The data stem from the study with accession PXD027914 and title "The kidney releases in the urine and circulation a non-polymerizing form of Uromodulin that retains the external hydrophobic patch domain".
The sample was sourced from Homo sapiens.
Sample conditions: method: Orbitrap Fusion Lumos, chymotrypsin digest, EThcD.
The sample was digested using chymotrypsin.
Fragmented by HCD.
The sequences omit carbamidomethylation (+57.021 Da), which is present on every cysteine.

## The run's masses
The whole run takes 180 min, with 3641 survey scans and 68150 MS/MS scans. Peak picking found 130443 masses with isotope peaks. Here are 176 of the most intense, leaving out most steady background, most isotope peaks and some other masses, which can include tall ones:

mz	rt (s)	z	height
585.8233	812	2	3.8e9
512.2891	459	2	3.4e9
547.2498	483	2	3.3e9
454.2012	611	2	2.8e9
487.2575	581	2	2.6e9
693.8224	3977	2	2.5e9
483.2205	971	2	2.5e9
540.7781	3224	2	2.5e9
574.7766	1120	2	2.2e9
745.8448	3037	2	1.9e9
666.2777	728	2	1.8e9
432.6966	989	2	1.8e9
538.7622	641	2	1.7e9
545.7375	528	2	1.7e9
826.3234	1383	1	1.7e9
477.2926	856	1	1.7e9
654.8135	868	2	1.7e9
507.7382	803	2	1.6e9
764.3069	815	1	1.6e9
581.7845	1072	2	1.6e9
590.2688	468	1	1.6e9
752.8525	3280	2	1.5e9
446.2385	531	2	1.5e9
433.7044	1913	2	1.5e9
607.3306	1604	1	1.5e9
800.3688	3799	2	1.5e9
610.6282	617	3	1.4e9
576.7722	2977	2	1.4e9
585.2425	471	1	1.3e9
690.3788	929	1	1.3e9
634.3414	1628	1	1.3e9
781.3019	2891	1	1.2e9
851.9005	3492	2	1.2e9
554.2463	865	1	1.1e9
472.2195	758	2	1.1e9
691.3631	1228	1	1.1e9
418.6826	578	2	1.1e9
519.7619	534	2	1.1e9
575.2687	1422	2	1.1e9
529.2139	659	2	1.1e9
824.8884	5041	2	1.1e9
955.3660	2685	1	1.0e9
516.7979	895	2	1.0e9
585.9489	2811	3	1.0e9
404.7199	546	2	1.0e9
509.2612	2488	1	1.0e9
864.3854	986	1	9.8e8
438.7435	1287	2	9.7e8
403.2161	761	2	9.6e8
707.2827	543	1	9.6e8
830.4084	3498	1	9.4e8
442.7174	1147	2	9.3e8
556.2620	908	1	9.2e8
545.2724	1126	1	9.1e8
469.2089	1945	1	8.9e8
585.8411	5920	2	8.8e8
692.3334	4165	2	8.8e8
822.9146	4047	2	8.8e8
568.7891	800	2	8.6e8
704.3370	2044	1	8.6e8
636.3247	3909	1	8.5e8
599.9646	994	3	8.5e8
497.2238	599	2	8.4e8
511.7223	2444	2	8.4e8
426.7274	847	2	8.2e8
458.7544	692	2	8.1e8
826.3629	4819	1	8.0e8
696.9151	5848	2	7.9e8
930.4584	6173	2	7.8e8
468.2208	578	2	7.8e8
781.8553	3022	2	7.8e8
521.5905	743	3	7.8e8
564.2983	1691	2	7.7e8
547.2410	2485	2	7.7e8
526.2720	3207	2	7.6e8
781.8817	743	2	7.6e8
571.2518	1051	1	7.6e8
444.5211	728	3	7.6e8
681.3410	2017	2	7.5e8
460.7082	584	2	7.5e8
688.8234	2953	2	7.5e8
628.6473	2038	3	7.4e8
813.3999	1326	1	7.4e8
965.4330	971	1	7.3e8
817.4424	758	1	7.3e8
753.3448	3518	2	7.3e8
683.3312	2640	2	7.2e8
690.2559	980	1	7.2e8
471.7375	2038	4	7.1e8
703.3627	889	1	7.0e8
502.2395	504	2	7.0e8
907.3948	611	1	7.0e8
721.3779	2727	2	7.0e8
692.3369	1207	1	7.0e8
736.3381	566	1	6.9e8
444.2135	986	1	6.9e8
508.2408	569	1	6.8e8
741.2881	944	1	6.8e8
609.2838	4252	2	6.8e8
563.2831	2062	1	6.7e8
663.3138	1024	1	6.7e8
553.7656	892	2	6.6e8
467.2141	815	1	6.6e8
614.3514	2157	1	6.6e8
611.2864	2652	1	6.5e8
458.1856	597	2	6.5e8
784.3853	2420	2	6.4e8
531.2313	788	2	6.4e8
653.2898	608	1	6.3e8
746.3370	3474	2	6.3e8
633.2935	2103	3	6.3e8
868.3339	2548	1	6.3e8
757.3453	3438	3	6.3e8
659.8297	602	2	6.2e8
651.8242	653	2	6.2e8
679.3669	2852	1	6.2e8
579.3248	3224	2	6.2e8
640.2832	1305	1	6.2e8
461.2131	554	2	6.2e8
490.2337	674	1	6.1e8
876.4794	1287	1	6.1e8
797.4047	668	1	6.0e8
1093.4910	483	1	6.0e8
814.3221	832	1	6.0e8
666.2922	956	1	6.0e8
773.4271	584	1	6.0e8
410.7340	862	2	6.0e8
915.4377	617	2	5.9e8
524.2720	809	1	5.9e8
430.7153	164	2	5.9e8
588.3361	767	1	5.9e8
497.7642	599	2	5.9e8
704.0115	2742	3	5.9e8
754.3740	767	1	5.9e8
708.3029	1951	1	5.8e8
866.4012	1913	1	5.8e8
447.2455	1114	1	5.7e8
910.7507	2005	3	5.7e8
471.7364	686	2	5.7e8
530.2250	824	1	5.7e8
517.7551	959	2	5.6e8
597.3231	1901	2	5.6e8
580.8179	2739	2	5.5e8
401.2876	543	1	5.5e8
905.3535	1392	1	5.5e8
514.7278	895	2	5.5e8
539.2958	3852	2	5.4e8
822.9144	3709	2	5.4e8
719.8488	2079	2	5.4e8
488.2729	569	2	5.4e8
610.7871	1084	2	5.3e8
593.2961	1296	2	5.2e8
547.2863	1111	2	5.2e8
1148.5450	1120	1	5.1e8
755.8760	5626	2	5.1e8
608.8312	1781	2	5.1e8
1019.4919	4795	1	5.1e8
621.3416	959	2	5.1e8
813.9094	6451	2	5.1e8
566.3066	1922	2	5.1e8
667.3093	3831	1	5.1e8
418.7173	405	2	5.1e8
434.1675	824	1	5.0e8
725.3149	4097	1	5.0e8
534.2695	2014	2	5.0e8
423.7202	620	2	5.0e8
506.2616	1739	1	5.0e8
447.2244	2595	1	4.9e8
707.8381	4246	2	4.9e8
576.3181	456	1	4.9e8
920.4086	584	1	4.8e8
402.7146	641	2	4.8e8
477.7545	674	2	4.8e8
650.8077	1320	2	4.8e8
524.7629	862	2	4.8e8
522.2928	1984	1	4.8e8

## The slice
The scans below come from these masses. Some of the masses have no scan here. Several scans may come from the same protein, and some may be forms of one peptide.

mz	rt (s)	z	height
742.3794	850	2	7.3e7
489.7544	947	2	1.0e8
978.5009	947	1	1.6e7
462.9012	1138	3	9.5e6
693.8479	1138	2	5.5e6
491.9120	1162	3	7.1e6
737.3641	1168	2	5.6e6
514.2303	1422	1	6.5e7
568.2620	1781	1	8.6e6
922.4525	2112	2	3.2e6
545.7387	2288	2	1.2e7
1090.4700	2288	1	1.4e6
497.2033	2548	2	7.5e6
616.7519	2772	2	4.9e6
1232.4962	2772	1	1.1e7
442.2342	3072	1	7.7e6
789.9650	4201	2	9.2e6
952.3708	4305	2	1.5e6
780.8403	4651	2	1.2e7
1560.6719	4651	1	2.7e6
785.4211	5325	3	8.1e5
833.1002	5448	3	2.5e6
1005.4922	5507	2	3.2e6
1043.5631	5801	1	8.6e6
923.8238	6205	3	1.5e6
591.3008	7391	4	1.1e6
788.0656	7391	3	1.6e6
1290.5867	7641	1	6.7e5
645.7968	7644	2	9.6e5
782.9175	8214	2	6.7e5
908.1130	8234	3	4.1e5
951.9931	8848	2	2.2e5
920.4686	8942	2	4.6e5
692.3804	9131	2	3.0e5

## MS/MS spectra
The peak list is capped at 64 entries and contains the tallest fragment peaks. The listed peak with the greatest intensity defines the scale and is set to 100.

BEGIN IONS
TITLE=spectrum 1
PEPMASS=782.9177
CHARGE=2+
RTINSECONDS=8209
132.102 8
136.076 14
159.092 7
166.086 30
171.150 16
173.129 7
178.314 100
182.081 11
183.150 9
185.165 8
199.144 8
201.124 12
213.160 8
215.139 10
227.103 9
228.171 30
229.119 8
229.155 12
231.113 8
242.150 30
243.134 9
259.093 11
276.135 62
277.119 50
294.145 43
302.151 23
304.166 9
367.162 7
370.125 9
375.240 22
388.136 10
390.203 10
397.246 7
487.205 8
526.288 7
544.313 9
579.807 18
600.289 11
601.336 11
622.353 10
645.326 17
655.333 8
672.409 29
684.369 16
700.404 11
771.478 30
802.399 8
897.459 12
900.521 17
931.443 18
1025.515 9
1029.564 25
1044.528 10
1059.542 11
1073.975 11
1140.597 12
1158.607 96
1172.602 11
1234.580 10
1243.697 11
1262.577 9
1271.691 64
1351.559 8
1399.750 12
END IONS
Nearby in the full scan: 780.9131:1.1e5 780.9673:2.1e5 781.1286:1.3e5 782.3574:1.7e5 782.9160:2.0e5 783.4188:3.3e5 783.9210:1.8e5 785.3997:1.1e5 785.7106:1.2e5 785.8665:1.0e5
Peak labels: 166.086 is y1, 173.129 is SI-28 internal, 185.165 is IV-28 internal, 201.124 is SI internal, 213.160 is IV internal, 215.139 is EL-28 internal, 228.171 is b2, 229.119 is VE internal, 242.150 is LQ internal, 243.134 is EL internal, 259.093 is EE internal, 276.135 is y2-18, 277.119 is y2-17, 294.145 is y2, 370.125 is EEE-18 internal, 375.240 is b3, 388.136 is EEE internal, 390.203 is y3-17, 397.246 is PSIV internal, 487.205 is VEEE internal, 526.288 is PSIVE internal, 579.807 is b10^2+, 655.333 is PSIVEE internal, 672.409 is b6, 771.478 is b7, 900.521 is b8, 1029.564 is b9, 1140.597 is b10-18, 1158.607 is b10, 1243.697 is a11, 1271.691 is b11, 1399.750 is b12
Putative peptide: VKFPSIVEEELQF
Posterior probability: 99%
Next best: -
Source protein: Interferon alpha/beta receptor 2 (IFNAR2, P48551)

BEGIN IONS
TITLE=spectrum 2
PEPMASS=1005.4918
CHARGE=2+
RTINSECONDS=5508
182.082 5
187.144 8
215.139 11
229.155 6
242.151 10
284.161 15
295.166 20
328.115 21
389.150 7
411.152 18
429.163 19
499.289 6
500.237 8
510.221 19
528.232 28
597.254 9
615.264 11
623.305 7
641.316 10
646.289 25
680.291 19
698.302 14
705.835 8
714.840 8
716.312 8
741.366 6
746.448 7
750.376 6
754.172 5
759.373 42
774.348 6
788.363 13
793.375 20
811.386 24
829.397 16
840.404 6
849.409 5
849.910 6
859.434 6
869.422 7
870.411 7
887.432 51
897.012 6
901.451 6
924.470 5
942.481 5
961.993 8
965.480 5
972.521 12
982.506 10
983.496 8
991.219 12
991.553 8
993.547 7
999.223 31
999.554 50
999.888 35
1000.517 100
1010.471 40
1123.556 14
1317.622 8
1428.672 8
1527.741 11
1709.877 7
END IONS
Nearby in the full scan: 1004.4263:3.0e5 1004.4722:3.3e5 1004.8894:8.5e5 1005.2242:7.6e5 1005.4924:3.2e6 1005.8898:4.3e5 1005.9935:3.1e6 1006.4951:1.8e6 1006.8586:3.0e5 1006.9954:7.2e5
Peak labels: 182.082 is y1, 242.151 is b2, 295.166 is y2, 328.115 is PDD internal, 389.150 is CEV internal, 429.163 is PDDT internal, 499.289 is b4, 528.232 is PDDTV internal, 615.264 is PDDTVS internal, 641.316 is b5-18, 705.835 is b12-18^2+, 714.840 is b12^2+, 788.363 is b6, 849.409 is b15-18^2+, 849.910 is b15-18^2+ M+1, 859.434 is a7, 869.422 is b7-18, 870.411 is b7-17, 887.432 is b7, 972.521 is a8, 982.506 is b8-18, 983.496 is b8-17, 1000.517 is b8, 1010.471 is y9, 1123.556 is y10, 1428.672 is b12, 1527.741 is b13
Putative peptide: LQKECEVLPDDTVSTLY
Posterior probability: 99%
Next best: -
Source protein: Cytosolic 10-formyltetrahydrofolate dehydrogenase (ALDH1L1, O75891)

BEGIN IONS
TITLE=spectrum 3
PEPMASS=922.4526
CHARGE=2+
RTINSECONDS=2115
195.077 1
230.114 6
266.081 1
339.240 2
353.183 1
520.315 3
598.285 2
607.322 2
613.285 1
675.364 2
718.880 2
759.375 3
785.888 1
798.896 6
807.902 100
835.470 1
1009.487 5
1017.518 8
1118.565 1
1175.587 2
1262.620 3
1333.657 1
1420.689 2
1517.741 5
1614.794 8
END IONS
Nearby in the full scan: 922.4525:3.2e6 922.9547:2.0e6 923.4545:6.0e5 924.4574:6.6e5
Peak labels: 230.114 is b2, 266.081 is y2, 353.183 is PPSA internal, 759.375 is y15^2+, 798.896 is y16-18^2+, 807.902 is y16^2+, 1017.518 is y9, 1118.565 is y10, 1175.587 is y11, 1262.620 is y12, 1333.657 is y13, 1420.689 is y14, 1517.741 is y15, 1614.794 is y16
Putative peptide: TQPPSASGTPGQRVTISC
Posterior probability: 99%
Next best: -
Source protein: Immunoglobulin lambda variable 1-44 (IGLV1-44, P01699) (or a close relative)

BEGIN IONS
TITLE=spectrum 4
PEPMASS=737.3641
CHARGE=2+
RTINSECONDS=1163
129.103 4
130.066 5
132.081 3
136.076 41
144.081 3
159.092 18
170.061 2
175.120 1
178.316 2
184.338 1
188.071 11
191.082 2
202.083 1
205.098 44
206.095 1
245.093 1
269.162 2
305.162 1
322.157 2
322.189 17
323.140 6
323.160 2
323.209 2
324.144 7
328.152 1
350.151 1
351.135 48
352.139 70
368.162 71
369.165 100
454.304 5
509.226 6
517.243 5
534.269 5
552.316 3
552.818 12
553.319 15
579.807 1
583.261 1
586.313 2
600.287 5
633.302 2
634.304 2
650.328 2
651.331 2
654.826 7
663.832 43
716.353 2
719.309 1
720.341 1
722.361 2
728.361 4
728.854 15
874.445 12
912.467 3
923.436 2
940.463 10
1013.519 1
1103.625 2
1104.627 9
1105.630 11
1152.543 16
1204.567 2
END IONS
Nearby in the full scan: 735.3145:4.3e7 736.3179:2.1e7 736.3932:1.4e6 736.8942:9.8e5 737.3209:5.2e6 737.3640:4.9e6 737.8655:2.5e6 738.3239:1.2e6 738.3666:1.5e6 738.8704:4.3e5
Peak labels: 202.083 is b2, 305.162 is y2-17, 322.189 is y2, 517.243 is y4-17, 534.269 is y4, 579.807 is y10^2+, 583.261 is b5-17, 600.287 is b5, 654.826 is b12^2+, 728.361 is p-18^2+, 728.854 is p-17^2+, 874.445 is y8, 912.467 is a9, 923.436 is b9-17, 940.463 is b9, 1013.519 is y9-17, 1152.543 is b11
Putative peptide: SNNQRPSGVPDRF
Posterior probability: 99%
Next best: -
Source protein: Immunoglobulin lambda variable 1-44 (IGLV1-44, P01699) (or a close relative)

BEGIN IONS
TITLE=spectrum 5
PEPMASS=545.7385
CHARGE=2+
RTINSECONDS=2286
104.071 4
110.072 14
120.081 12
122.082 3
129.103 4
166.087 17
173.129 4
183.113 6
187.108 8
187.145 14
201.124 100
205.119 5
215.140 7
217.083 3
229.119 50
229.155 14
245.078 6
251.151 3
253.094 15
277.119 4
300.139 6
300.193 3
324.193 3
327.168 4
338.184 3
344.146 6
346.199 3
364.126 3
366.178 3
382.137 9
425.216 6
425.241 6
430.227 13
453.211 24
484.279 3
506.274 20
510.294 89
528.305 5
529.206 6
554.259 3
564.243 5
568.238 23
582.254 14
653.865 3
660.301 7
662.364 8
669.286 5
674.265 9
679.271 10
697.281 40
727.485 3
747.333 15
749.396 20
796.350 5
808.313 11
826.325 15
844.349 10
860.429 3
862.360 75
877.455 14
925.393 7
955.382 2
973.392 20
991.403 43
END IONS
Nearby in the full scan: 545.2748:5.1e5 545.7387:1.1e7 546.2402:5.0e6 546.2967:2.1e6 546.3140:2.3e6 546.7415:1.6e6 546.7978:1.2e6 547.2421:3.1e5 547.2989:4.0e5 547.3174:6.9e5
Peak labels: 110.072 is Imm-H, 120.081 is Imm-F, 166.087 is y1, 201.124 is a2, 217.083 is ED-28 internal, 229.119 is b2, 245.078 is ED internal, 251.151 is IH internal, 253.094 is HD internal, 277.119 is y2-18, 338.184 is SIH internal, 344.146 is b3, 364.126 is HDE-18 internal, 366.178 is IHD internal, 382.137 is HDE internal, 453.211 is DSIH internal, 529.206 is y4-18, 660.301 is y5, 747.333 is y6, 796.350 is b7, 844.349 is y7-18, 862.360 is y7, 925.393 is b8, 973.392 is y8-18, 991.403 is y8
Putative peptide: VEDSIHDEF
Posterior probability: 99%
Next best: -
Source protein: Cytosolic 10-formyltetrahydrofolate dehydrogenase (ALDH1L1, O75891)

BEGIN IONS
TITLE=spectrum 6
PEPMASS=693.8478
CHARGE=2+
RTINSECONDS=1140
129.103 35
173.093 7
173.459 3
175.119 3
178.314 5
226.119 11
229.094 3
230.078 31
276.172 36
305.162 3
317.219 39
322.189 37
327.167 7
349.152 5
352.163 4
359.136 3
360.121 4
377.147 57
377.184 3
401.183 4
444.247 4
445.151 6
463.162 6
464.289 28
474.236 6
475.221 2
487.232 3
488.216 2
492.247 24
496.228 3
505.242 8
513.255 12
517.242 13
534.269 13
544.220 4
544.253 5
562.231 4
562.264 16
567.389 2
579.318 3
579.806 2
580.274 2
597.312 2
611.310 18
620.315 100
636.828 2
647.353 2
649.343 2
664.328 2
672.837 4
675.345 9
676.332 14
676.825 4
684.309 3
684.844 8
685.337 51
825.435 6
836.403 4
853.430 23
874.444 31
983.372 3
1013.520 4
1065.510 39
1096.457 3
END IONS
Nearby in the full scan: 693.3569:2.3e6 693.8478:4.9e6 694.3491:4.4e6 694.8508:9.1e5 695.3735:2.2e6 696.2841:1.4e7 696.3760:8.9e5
Compared with scan 4, the neutral mass is about 87.03 Da lighter. The peaks in common include scan 4's y2, y4, y8 and y10^2+. Shifted by that mass, divided by the ion's charge: that scan's b5 to 513.255 (b4 here), b9 to 853.430 (b8 here), b11 to 1065.510 (b10 here), b12^2+ to 611.310 (b11^2+ here).
Peak labels: 229.094 is b2, 305.162 is y2-17, 322.189 is y2, 496.228 is b4-17, 513.255 is b4, 517.242 is y4-17, 534.269 is y4, 579.806 is y10^2+, 611.310 is b11^2+, 636.828 is y11^2+, 684.844 is p-18^2+, 685.337 is p-17^2+, 825.435 is a8, 836.403 is b8-17, 853.430 is b8, 874.444 is y8, 1013.520 is y9-17, 1065.510 is b10
Putative peptide: NNQRPSGVPDRF
Posterior probability: 99%
Next best: -
Source protein: Immunoglobulin lambda variable 1-44 (IGLV1-44, P01699) (or a close relative)

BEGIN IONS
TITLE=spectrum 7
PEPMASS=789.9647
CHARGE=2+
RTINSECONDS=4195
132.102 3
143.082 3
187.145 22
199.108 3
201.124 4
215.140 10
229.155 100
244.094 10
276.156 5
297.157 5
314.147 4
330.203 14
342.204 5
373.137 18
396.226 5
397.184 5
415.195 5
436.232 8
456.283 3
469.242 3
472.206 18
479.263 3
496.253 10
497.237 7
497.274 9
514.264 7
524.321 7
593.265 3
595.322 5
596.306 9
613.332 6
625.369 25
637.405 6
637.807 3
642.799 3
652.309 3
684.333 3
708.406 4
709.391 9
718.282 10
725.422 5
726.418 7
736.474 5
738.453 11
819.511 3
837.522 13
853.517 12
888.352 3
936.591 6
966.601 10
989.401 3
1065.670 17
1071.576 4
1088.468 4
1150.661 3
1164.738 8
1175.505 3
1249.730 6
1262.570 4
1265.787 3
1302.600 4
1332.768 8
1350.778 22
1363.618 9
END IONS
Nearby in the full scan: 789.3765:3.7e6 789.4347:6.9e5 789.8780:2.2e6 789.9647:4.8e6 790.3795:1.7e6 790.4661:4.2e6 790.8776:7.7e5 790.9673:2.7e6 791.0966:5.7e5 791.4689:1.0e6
Peak labels: 132.102 is y1, 143.082 is b2, 199.108 is TP internal, 201.124 is TV internal, 229.155 is y2, 297.157 is PAQ internal, 314.147 is b4, 330.203 is y3, 396.226 is PAQV internal, 397.184 is b5-18, 415.195 is b5, 496.253 is b6-18, 497.237 is b6-17, 497.274 is PAQVT internal, 514.264 is b6, 595.322 is b7-18, 596.306 is b7-17, 613.332 is b7, 625.369 is b13^2+, 708.406 is b8-18, 709.391 is b8-17, 725.422 is y7, 726.418 is b8, 853.517 is y8, 966.601 is y9, 1065.670 is y10, 1150.661 is b12, 1164.738 is y11, 1249.730 is b13, 1265.787 is y12, 1332.768 is b14-18, 1350.778 is b14
Putative peptide: AAGNTVVIKPAQVTPL
Posterior probability: 99%
Next best: -
Source protein: Cytosolic 10-formyltetrahydrofolate dehydrogenase (ALDH1L1, O75891)

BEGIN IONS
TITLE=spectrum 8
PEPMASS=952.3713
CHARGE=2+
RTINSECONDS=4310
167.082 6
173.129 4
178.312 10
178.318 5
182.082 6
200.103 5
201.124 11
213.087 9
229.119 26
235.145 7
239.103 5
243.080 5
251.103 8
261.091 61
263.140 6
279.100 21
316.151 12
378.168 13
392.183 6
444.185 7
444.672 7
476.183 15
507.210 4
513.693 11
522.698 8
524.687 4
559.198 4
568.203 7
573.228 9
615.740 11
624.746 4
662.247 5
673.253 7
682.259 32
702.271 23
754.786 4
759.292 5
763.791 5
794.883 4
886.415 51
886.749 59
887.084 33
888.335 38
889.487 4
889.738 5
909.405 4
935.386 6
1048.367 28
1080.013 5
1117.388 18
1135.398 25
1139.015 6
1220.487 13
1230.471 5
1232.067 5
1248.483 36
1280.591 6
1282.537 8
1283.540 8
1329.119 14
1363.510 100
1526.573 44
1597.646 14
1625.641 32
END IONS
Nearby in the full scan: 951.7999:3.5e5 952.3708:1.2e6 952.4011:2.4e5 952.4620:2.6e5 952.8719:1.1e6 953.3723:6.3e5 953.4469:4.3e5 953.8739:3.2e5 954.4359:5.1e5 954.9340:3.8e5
Peak labels: 173.129 is SI-28 internal, 201.124 is SI internal, 229.119 is ID internal, 235.145 is YV-28 internal, 261.091 is y2-18, 263.140 is YV internal, 279.100 is y2, 316.151 is SID internal, 378.168 is y3, 392.183 is IDY internal, 444.185 is b4, 444.672 is b8^2+, 476.183 is CSID internal, 507.210 is DYVE internal, 524.687 is b9^2+, 559.198 is b10-18^2+, 568.203 is b10^2+, 573.228 is b5, 615.740 is b11-18^2+, 624.746 is b11^2+, 673.253 is b12-18^2+, 682.259 is b12^2+, 702.271 is b6, 754.786 is b13-18^2+, 759.292 is b7, 763.791 is b13^2+, 888.335 is b8, 1048.367 is b9, 1117.388 is b10-18, 1135.398 is b10, 1220.487 is a11, 1230.471 is b11-18, 1248.483 is b11, 1363.510 is b12, 1526.573 is b13, 1597.646 is a14, 1625.641 is b14
Putative peptide: RGDDEEGECSIDYVEM
Posterior probability: 99%
Next best: -
Source protein: Cytosolic 10-formyltetrahydrofolate dehydrogenase (ALDH1L1, O75891)

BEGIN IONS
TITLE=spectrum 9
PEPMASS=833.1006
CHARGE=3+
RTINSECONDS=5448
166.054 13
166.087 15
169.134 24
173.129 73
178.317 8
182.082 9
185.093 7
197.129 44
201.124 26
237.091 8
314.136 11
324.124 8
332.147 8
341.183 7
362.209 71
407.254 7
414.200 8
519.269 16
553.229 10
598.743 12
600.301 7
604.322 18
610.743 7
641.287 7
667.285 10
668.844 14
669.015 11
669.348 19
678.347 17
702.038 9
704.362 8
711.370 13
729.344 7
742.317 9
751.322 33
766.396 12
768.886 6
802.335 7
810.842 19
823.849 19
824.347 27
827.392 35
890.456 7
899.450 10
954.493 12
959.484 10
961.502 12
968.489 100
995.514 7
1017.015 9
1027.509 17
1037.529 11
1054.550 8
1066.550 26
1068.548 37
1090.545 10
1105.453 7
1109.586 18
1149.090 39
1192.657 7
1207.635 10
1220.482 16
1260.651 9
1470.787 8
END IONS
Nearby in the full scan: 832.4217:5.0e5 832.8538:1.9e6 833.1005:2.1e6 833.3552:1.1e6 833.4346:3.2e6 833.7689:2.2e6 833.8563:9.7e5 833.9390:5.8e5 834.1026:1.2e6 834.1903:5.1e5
Peak labels: 166.087 is y1, 173.129 is a2, 201.124 is b2, 341.183 is PDK internal, 362.209 is y3, 766.396 is y22^3+, 890.456 is y8, 961.502 is y9, 1027.509 is b10, 1068.548 is b21^2+, 1090.545 is y10, 1149.090 is y22^2+, 1260.651 is y12, 1470.787 is y14
Putative peptide: TVPDKDGKADPLGLEAEKDGVPVF
Posterior probability: 90%
Next best: -
Source protein: Cytosolic 10-formyltetrahydrofolate dehydrogenase (ALDH1L1, O75891)

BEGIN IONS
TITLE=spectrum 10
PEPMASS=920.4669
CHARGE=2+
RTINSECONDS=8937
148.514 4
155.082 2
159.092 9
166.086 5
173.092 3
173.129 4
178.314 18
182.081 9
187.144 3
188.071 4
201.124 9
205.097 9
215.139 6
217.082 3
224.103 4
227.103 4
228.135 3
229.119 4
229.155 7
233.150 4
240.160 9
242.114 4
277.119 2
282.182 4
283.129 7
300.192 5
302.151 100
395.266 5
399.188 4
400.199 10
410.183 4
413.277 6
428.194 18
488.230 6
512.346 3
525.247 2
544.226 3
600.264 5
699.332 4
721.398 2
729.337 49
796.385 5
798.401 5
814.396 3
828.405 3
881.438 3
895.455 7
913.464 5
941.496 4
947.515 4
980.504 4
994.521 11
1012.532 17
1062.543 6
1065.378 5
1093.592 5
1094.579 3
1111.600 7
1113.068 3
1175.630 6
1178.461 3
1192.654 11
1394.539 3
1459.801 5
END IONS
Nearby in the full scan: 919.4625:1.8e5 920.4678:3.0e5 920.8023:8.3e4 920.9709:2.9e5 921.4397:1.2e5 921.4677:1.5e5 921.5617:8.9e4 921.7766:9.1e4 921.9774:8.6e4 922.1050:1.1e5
Peak labels: no ion series assigned
Putative peptide: unidentified

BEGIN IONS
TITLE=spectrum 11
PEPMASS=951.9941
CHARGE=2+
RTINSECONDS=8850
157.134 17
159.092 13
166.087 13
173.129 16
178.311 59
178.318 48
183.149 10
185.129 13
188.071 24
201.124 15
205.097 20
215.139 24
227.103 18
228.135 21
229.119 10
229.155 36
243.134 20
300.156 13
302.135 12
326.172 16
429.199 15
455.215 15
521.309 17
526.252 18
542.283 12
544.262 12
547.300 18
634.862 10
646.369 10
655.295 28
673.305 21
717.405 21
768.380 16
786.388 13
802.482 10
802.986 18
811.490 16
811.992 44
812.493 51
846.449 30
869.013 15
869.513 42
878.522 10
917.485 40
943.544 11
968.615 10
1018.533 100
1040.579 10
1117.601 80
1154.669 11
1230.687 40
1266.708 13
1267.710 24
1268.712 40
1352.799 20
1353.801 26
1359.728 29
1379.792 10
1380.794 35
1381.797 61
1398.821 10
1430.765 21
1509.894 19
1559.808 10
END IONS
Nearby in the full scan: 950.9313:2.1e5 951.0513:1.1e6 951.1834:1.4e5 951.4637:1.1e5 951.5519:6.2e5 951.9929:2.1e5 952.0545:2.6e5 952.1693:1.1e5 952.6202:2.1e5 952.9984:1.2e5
Peak labels: 159.092 is Imm-W, 173.129 is VT-28 internal, 201.124 is VT internal, 205.097 is y1, 215.139 is a2, 243.134 is b2, 302.135 is TEA internal, 326.172 is b3-18, 455.215 is b4-18, 526.252 is b5-18, 544.262 is b5, 547.300 is y4, 646.369 is y5, 655.295 is b6-18, 673.305 is b6, 717.405 is y6, 768.380 is b7-18, 786.388 is b7, 846.449 is y7, 917.485 is y8, 1018.533 is y9, 1117.601 is y10, 1230.687 is y11, 1359.728 is y12, 1430.765 is y13, 1559.808 is y14
Putative peptide: ELTEAELVTAEAVRSVW
Posterior probability: 99%
Next best: -
Source protein: Cytosolic 10-formyltetrahydrofolate dehydrogenase (ALDH1L1, O75891)
Likely interfering peptide: LADEIIIRDLNIKINF (2+, m/z 950.55): 166.087 is y1, 185.129 is b2, 300.156 is b3, 429.199 is b4, 521.309 is y4, 542.283 is b5, 1266.708 is b11, 1379.792 is b12

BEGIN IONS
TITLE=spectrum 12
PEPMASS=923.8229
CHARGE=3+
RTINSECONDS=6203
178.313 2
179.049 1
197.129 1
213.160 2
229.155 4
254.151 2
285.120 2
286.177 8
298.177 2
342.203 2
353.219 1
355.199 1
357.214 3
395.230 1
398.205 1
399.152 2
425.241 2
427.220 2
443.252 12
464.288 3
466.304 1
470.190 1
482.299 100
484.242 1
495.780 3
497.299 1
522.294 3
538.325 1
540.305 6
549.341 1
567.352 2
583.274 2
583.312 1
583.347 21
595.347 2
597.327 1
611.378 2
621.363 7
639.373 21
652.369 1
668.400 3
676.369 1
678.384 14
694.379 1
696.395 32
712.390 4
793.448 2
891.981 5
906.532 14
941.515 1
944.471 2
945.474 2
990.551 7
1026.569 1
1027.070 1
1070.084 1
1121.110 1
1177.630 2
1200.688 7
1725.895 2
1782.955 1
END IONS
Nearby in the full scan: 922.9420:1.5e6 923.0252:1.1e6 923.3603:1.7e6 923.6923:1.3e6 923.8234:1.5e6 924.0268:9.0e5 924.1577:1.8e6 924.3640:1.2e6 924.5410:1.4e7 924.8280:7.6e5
Peak labels: 285.120 is b3-18, 357.214 is y4-18, 398.205 is b4-18, 495.780 is y10^2+, 891.981 is y18^2+, 941.515 is y19^2+, 990.551 is y10, 1026.569 is y21^2+, 1027.070 is y21^2+ M+1, 1070.084 is y22^2+, 1177.630 is y24^2+, 1200.688 is y12, 1782.955 is y18
Putative peptide: NSTLNTSGLVPEGDALPIPGAHRPGVVT
Posterior probability: 90%
Next best: -
Source protein: Cytosolic 10-formyltetrahydrofolate dehydrogenase (ALDH1L1, O75891)

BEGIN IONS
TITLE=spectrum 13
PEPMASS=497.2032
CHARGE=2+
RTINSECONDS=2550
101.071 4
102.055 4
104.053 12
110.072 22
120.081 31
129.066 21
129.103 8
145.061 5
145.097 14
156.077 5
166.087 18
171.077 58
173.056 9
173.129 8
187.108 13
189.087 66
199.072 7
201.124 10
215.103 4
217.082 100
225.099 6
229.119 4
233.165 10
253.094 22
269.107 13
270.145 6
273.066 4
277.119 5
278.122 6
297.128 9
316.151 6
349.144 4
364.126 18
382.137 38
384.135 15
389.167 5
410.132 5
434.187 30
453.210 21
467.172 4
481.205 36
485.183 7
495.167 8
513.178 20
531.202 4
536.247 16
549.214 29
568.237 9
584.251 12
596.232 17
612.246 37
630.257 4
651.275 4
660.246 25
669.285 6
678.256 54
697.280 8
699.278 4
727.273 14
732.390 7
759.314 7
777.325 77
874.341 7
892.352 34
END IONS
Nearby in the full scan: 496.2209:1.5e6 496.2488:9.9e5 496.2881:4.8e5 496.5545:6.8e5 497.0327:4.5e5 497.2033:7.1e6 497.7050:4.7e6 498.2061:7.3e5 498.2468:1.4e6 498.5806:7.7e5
Peak labels: 102.055 is Imm-E, 104.053 is Imm-M, 110.072 is Imm-H, 120.081 is Imm-F, 166.087 is y1, 187.108 is DV-28 internal, 189.087 is a2, 199.072 is b2-18, 201.124 is VE-28 internal, 215.103 is DV internal, 217.082 is b2, 225.099 is DH-28 internal, 229.119 is VE internal, 253.094 is DH internal, 269.107 is HM internal, 297.128 is y2, 316.151 is b3, 349.144 is b6^2+, 364.126 is EDH-18 internal, 382.137 is EDH internal, 384.135 is DHM internal, 389.167 is y6^2+, 434.187 is y3, 481.205 is VEDH internal, 513.178 is EDHM internal, 531.202 is y4-18, 549.214 is y4, 660.246 is y5-18, 669.285 is a6, 678.256 is y5, 697.280 is b6, 759.314 is y6-18, 777.325 is y6, 874.341 is y7-18, 892.352 is y7
Putative peptide: TDVEDHMF
Posterior probability: 99%
Next best: -
Source protein: Cytosolic 10-formyltetrahydrofolate dehydrogenase (ALDH1L1, O75891)

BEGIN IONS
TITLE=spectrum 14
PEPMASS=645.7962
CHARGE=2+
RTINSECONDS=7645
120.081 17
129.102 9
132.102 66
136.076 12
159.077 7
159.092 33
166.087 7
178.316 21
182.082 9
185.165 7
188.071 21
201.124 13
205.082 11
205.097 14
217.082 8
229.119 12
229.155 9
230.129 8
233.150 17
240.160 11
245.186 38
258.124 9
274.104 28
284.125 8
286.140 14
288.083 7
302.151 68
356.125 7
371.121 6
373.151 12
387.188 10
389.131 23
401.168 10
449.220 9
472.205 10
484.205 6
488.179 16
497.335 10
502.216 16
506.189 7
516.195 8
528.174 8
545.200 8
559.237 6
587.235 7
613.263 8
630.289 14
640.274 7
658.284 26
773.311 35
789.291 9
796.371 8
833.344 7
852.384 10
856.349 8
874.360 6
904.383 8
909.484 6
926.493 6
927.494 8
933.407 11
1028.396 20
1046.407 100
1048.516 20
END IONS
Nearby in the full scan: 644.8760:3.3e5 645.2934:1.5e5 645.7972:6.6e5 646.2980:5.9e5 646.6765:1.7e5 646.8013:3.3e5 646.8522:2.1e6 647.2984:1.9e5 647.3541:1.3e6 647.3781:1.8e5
Peak labels: 132.102 is y1, 159.077 is TG internal, 159.092 is Imm-W, 201.124 is LD-28 internal, 217.082 is DT internal, 229.119 is LD internal, 230.129 is a2, 245.186 is y2, 258.124 is b2, 274.104 is DTG internal, 286.140 is DGL internal, 288.083 is DDG internal, 373.151 is b3, 387.188 is GLDT internal, 389.131 is DTGD internal, 401.168 is DDGL internal, 488.179 is b4, 545.200 is b5, 630.289 is a6, 640.274 is b6-18, 658.284 is b6, 773.311 is b7, 856.349 is b8-18, 874.360 is b8, 1028.396 is b10-18, 1046.407 is b10
Putative peptide: WADDGLDTGDLL
Posterior probability: 99%
Next best: -
Source protein: Cytosolic 10-formyltetrahydrofolate dehydrogenase (ALDH1L1, O75891)

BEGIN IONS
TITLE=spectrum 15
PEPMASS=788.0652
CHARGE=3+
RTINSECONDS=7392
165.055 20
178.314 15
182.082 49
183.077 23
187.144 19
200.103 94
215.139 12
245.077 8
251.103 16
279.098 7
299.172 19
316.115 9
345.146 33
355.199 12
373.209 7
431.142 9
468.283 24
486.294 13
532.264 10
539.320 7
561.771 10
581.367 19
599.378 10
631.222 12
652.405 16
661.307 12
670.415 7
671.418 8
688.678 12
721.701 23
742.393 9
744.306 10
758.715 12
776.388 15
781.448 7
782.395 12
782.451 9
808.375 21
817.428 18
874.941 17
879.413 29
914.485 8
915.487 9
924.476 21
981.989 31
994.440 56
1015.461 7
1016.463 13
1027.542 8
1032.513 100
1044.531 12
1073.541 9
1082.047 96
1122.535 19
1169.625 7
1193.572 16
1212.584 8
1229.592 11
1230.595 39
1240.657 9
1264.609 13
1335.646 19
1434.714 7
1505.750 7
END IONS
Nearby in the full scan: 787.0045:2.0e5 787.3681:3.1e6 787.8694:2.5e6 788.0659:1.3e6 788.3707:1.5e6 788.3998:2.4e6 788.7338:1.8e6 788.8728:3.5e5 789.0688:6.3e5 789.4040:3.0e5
Peak labels: 183.077 is b2-17, 200.103 is b2, 299.172 is b3, 532.264 is y4, 561.771 is y9^2+, 661.307 is y5, 688.678 is y19^3+, 721.701 is y20^3+, 742.393 is b15^2+, 782.395 is p-17^3+, 808.375 is y6, 817.428 is y15^2+, 874.941 is y16^2+, 879.413 is y7, 924.476 is y17^2+, 981.989 is y18^2+, 994.440 is y8, 1027.542 is b10, 1032.513 is y19^2+, 1073.541 is y20-17^2+, 1082.047 is y20^2+, 1122.535 is y9, 1169.625 is b12, 1193.572 is y10, 1240.657 is b13, 1264.609 is y11, 1335.646 is y12, 1434.714 is y13, 1505.750 is y14
Putative peptide: AQVTDVDKAVAAAKDAFENGRW
Posterior probability: 99%
Next best: -
Source protein: Cytosolic 10-formyltetrahydrofolate dehydrogenase (ALDH1L1, O75891)

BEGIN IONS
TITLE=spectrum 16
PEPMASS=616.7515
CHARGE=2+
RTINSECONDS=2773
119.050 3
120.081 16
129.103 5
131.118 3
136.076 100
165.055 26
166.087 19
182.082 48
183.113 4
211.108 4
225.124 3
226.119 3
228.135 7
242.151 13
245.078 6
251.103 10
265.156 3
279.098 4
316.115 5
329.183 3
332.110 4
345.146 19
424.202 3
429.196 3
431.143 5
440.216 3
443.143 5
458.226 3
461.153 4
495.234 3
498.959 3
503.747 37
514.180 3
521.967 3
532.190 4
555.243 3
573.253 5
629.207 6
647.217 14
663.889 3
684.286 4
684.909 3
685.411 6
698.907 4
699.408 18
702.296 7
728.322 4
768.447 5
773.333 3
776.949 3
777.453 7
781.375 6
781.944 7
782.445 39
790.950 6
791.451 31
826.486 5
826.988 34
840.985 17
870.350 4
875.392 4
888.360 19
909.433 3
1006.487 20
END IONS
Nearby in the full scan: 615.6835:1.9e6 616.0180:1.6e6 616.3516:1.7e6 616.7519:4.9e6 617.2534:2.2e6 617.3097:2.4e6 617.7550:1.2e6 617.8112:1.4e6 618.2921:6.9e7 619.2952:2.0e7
Peak labels: 136.076 is Imm-Y, 182.082 is y1, 225.124 is b2-17, 242.151 is b2, 316.115 is DEA internal, 329.183 is b3, 332.110 is SED internal, 345.146 is y2, 431.143 is DEAD internal, 440.216 is b4-18, 458.226 is b4, 461.153 is SEDE internal, 555.243 is b5-18, 573.253 is b5, 684.286 is b6-18, 702.296 is b6, 773.333 is b7, 870.350 is b8-18, 888.360 is b8
Putative peptide: LQSEDEADYY
Posterior probability: 99%
Next best: -
Source protein: Immunoglobulin lambda variable 1-44 (IGLV1-44, P01699) (or a close relative)

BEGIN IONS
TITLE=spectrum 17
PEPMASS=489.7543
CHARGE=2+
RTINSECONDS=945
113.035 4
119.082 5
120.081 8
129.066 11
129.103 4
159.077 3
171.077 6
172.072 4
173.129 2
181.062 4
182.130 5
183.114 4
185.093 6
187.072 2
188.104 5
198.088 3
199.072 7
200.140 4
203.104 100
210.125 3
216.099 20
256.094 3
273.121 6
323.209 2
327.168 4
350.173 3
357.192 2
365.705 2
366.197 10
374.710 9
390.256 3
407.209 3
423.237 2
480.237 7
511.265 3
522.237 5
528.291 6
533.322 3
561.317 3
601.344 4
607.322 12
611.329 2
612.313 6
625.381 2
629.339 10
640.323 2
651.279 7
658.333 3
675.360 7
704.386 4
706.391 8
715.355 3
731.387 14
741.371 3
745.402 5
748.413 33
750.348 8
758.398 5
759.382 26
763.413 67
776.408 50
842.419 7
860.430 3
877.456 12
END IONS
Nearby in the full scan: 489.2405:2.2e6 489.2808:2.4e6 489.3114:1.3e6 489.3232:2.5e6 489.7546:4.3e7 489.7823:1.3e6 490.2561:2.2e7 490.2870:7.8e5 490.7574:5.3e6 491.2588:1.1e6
Peak labels: 120.081 is Imm-F, 172.072 is NG internal, 185.093 is y2-18, 188.104 is a2, 198.088 is b2-18, 199.072 is b2-17, 203.104 is y2, 216.099 is b2, 256.094 is b3-17, 273.121 is b3, 350.173 is y3, 511.265 is b5-17, 528.291 is b5, 601.344 is a6, 607.322 is y5, 611.329 is b6-18, 612.313 is b6-17, 629.339 is b6, 706.391 is y6, 745.402 is y7-18, 748.413 is a7, 758.398 is b7-18, 759.382 is b7-17, 763.413 is y7, 776.408 is b7, 860.430 is y8-17, 877.456 is y8
Putative peptide: TNGVRTFPS
Posterior probability: 99%
Next best: -

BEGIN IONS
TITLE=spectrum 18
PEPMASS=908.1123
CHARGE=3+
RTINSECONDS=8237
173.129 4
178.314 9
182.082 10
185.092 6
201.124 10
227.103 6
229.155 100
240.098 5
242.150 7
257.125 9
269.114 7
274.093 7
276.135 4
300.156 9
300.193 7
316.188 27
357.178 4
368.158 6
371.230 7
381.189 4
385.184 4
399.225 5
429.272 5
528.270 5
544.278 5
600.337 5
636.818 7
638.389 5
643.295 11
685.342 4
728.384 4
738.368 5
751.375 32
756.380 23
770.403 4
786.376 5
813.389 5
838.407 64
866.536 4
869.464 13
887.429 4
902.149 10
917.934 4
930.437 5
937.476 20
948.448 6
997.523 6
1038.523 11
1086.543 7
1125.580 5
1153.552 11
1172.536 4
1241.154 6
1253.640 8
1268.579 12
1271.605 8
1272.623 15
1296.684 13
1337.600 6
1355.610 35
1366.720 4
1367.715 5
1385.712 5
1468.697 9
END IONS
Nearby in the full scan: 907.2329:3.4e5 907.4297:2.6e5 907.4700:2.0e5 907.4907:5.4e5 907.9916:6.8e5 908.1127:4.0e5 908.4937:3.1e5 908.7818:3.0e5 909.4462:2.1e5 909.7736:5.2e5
Peak labels: 173.129 is IS-28 internal, 182.082 is y1, 185.092 is SP internal, 201.124 is IS internal, 242.150 is IQ internal, 257.125 is QQ internal, 269.114 is y2, 300.156 is b3, 371.230 is a4, 385.184 is QQQ internal, 399.225 is b4, 528.270 is b5, 643.295 is b6, 728.384 is a7, 738.368 is b7-18, 751.375 is y7, 756.380 is b7, 838.407 is y8, 869.464 is b8, 917.934 is y17-18^2+, 937.476 is y9, 997.523 is b9, 1038.523 is y10, 1125.580 is b10, 1153.552 is y11, 1253.640 is b11, 1268.579 is y12, 1337.600 is y13-18, 1355.610 is y13, 1366.720 is b12, 1367.715 is b12 M+1, 1468.697 is y14
Putative peptide: LADVEDLIQQQISN(+0.98)DTVSPRASASY isolated at M+1
Posterior probability: 90%
Next best: -
Source protein: Carboxypeptidase B2 (CPB2, Q96IY4)

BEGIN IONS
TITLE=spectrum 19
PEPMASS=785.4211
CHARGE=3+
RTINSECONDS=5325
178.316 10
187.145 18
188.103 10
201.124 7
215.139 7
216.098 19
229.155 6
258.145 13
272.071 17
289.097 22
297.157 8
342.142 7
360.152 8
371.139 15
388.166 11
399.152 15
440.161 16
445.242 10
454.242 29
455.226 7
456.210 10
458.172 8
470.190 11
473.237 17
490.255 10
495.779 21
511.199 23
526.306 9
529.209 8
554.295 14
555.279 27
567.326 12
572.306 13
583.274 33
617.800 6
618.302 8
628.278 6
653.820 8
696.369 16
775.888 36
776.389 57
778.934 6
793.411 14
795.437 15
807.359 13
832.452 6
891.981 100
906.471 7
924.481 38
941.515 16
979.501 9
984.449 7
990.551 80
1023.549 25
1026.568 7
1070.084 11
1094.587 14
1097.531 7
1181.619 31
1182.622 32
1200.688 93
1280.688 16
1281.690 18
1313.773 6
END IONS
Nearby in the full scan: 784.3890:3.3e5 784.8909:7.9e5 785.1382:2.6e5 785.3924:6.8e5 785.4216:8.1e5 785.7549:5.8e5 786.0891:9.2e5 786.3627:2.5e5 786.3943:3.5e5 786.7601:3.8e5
Relative to scan 12, this peptide measures about 415.21 Da lighter. Shared peaks include scan 12's y10, y10^2+, y12, y18^2+, y19^2+, y21^2+ and y22^2+.
Peak labels: 188.103 is a2, 201.124 is y2-18, 216.098 is b2, 258.145 is SGL internal, 342.142 is b4-18, 360.152 is b4, 399.152 is PEGD internal, 445.242 is a5, 455.226 is b5-18, 456.210 is b5-17, 470.190 is PEGDA internal, 473.237 is b5, 495.779 is y10^2+, 554.295 is b6-18, 555.279 is b6-17, 572.306 is b6, 583.274 is PEGDAL internal, 778.934 is y16^2+, 891.981 is y18^2+, 941.515 is y19^2+, 990.551 is y10, 1026.568 is y21^2+, 1070.084 is y22^2+, 1200.688 is y12, 1313.773 is y13
Putative peptide: NTSGLVPEGDALPIPGAHRPGVVT
Posterior probability: 90%
Next best: -
Source protein: Cytosolic 10-formyltetrahydrofolate dehydrogenase (ALDH1L1, O75891)

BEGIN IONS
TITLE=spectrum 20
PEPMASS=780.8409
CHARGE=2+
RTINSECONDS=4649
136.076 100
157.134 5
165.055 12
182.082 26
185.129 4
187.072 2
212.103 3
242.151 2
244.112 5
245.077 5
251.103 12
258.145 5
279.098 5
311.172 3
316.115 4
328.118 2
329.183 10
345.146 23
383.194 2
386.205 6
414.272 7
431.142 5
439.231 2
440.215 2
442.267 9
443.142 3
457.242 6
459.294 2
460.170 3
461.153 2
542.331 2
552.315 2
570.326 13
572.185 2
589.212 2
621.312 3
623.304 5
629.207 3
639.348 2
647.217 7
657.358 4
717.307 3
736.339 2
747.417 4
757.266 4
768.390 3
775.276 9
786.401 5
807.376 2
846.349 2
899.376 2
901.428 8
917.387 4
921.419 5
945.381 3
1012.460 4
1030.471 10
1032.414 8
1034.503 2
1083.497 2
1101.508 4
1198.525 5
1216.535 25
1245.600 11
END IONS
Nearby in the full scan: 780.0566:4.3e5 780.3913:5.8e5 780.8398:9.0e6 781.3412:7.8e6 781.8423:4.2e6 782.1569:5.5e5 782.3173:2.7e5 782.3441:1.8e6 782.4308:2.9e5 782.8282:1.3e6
Relative to scan 16, the neutral mass is about 328.18 Da heavier. The peaks in common include that scan's y1 and y2. Moved by the same mass: scan 16's b2 to 570.326 (b6 here), b3 to 657.358 (b7 here), b4 to 786.401 (b8 here), b5 to 901.428 (b9 here), b6 to 1030.471 (b10 here).
Peak labels: 136.076 is Imm-Y, 157.134 is a2, 182.082 is y1, 185.129 is b2, 187.072 is AD internal, 242.151 is LQ internal, 245.077 is ED internal, 251.103 is DY-28 internal, 258.145 is ISG internal, 279.098 is DY internal, 311.172 is b4-18, 316.115 is DEA internal, 329.183 is b4, 345.146 is y2, 386.205 is SGLQ internal, 414.272 is a5, 431.142 is DEAD internal, 442.267 is b5, 460.170 is y3, 461.153 is SEDE internal, 542.331 is a6, 552.315 is b6-18, 570.326 is b6, 639.348 is b7-18, 657.358 is b7, 757.266 is y6-18, 768.390 is b8-18, 775.276 is y6, 786.401 is b8, 901.428 is b9, 1012.460 is b10-18, 1030.471 is b10, 1083.497 is b11-18, 1101.508 is b11, 1198.525 is b12-18, 1216.535 is b12
Putative peptide: AISGLQSEDEADYY
Posterior probability: 99%
Next best: -
Source protein: Immunoglobulin lambda variable 1-44 (IGLV1-44, P01699) (or a close relative)

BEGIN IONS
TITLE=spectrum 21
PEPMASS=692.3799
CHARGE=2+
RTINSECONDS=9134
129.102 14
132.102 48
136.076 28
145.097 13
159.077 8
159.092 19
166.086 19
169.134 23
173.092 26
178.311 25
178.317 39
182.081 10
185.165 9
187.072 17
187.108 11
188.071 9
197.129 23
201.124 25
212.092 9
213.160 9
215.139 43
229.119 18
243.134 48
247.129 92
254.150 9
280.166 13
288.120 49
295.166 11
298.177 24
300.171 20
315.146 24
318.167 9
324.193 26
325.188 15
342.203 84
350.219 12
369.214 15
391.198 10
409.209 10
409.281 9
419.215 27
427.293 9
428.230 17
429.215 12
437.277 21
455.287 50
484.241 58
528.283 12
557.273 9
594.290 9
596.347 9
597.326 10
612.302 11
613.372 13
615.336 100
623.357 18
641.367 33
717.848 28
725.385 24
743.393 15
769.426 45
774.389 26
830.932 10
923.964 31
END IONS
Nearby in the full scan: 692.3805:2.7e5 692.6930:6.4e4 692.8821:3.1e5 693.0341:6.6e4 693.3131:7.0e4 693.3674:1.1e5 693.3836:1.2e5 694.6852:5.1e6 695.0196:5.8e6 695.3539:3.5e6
Peak labels: 132.102 is y1, 145.097 is TA-28 internal, 159.077 is AD-28 internal, 159.092 is Imm-W, 169.134 is PV-28 internal, 173.092 is TA internal, 185.165 is IV-28 internal, 187.072 is AD internal, 197.129 is PV internal, 201.124 is VT internal, 213.160 is IV internal, 215.139 is a2, 229.119 is y2-18, 243.134 is b2, 247.129 is y2, 280.166 is PVT-18 internal, 288.120 is TAD internal, 298.177 is PVT internal, 300.171 is LW internal, 315.146 is WQ internal, 318.167 is y3, 324.193 is b3-18, 325.188 is QPV internal, 342.203 is b3, 369.214 is PVTA internal, 419.215 is y4, 427.293 is a4, 428.230 is LWQ internal, 437.277 is b4-18, 455.287 is b4, 484.241 is PVTAD internal, 597.326 is y6-18, 613.372 is a5, 615.336 is y6, 623.357 is b5-18, 641.367 is b5, 725.385 is y7-18, 743.393 is y7, 769.426 is b6
Putative peptide: EIVLWQPVTADL
Posterior probability: 99%
Next best: -
Source protein: Carboxypeptidase B2 (CPB2, Q96IY4)

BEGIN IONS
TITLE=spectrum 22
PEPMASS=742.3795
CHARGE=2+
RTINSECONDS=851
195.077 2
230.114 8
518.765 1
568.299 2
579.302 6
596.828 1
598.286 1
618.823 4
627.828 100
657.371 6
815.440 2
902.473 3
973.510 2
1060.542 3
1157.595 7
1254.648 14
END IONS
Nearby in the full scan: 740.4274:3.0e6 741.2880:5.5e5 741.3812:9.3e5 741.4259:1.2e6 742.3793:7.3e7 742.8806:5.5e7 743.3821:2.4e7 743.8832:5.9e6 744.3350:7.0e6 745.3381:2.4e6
Against scan 3, the neutral mass is about 360.15 Da lighter. Shared peaks include scan 3's b2. Shifted by that mass: that scan's y9 to 657.371 (y6 here), y11 to 815.440 (y8 here), y12 to 902.473 (y9 here), y13 to 973.510 (y10 here), y14 to 1060.542 (y11 here).
Peak labels: 230.114 is b2, 579.302 is y12^2+, 618.823 is y13-18^2+, 627.828 is y13^2+, 657.371 is y6, 815.440 is y8, 902.473 is y9, 973.510 is y10, 1060.542 is y11, 1157.595 is y12, 1254.648 is y13
Putative peptide: TQPPSASGTPGQRVT
Posterior probability: 99%
Next best: -
Source protein: Immunoglobulin lambda variable 1-44 (IGLV1-44, P01699) (or a close relative)

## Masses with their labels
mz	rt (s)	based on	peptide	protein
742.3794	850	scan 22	TQPPSASGTPGQRVT	IGLV1-44 (or a close relative)
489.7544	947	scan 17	TNGVRTFPS	-
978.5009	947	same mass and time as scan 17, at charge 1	TNGVRTFPS	-
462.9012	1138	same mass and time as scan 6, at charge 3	NNQRPSGVPDRF	IGLV1-44 (or a close relative)
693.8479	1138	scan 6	NNQRPSGVPDRF	IGLV1-44 (or a close relative)
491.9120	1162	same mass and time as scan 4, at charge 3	SNNQRPSGVPDRF	IGLV1-44 (or a close relative)
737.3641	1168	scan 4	SNNQRPSGVPDRF	IGLV1-44 (or a close relative)
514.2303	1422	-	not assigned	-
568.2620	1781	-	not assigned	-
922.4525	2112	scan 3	TQPPSASGTPGQRVTISC	IGLV1-44 (or a close relative)
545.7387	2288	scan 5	VEDSIHDEF	ALDH1L1
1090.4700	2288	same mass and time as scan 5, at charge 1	VEDSIHDEF	ALDH1L1
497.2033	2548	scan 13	TDVEDHMF	ALDH1L1
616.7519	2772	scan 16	LQSEDEADYY	IGLV1-44 (or a close relative)
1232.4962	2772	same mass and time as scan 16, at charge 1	LQSEDEADYY	IGLV1-44 (or a close relative)
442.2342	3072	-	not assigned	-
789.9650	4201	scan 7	AAGNTVVIKPAQVTPL	ALDH1L1
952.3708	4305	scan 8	RGDDEEGECSIDYVEM	ALDH1L1
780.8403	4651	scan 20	AISGLQSEDEADYY	IGLV1-44 (or a close relative)
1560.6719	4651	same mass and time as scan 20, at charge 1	AISGLQSEDEADYY	IGLV1-44 (or a close relative)
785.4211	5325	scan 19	NTSGLVPEGDALPIPGAHRPGVVT	ALDH1L1
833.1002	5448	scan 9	TVPDKDGKADPLGLEAEKDGVPVF	ALDH1L1
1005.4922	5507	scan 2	LQKECEVLPDDTVSTLY	ALDH1L1
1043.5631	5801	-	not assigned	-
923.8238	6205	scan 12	NSTLNTSGLVPEGDALPIPGAHRPGVVT	ALDH1L1
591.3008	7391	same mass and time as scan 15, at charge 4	AQVTDVDKAVAAAKDAFENGRW	ALDH1L1
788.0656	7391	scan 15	AQVTDVDKAVAAAKDAFENGRW	ALDH1L1
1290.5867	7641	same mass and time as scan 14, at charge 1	WADDGLDTGDLL	ALDH1L1
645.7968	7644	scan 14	WADDGLDTGDLL	ALDH1L1
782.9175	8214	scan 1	VKFPSIVEEELQF	IFNAR2
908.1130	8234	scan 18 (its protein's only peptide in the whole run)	LADVEDLIQQQISN(+0.98)DTVSPRASASY isolated at M+1	CPB2 (rests on one peptide)
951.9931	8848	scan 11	ELTEAELVTAEAVRSVW	ALDH1L1
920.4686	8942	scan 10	not assigned	-
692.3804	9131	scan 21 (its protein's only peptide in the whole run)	EIVLWQPVTADL	CPB2 (rests on one peptide)

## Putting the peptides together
- Scans 2, 5, 7, 8, 9, 11, 12, 13, 14, 15 and 19: 11 peptides of Cytosolic 10-formyltetrahydrofolate dehydrogenase (ALDH1L1, O75891). These scans cover residues 31-54, 136-164, 246-273, 315-331, 396-411, 456-477, 589-604, 715-723 and 792-799 of its 902 residues.
- Scans 3, 4, 6, 16, 20 and 22: 6 peptides of Immunoglobulin lambda variable 1-44 (IGLV1-44, P01699). These scans cover residues 24-41, 70-82 and 94-107 of its 117 residues. Each could also come from a close relative.
- Scans 18 and 21: 2 peptides of Carboxypeptidase B2 (CPB2, Q96IY4). These scans cover residues 50-61 and 95-119 of its 423 residues.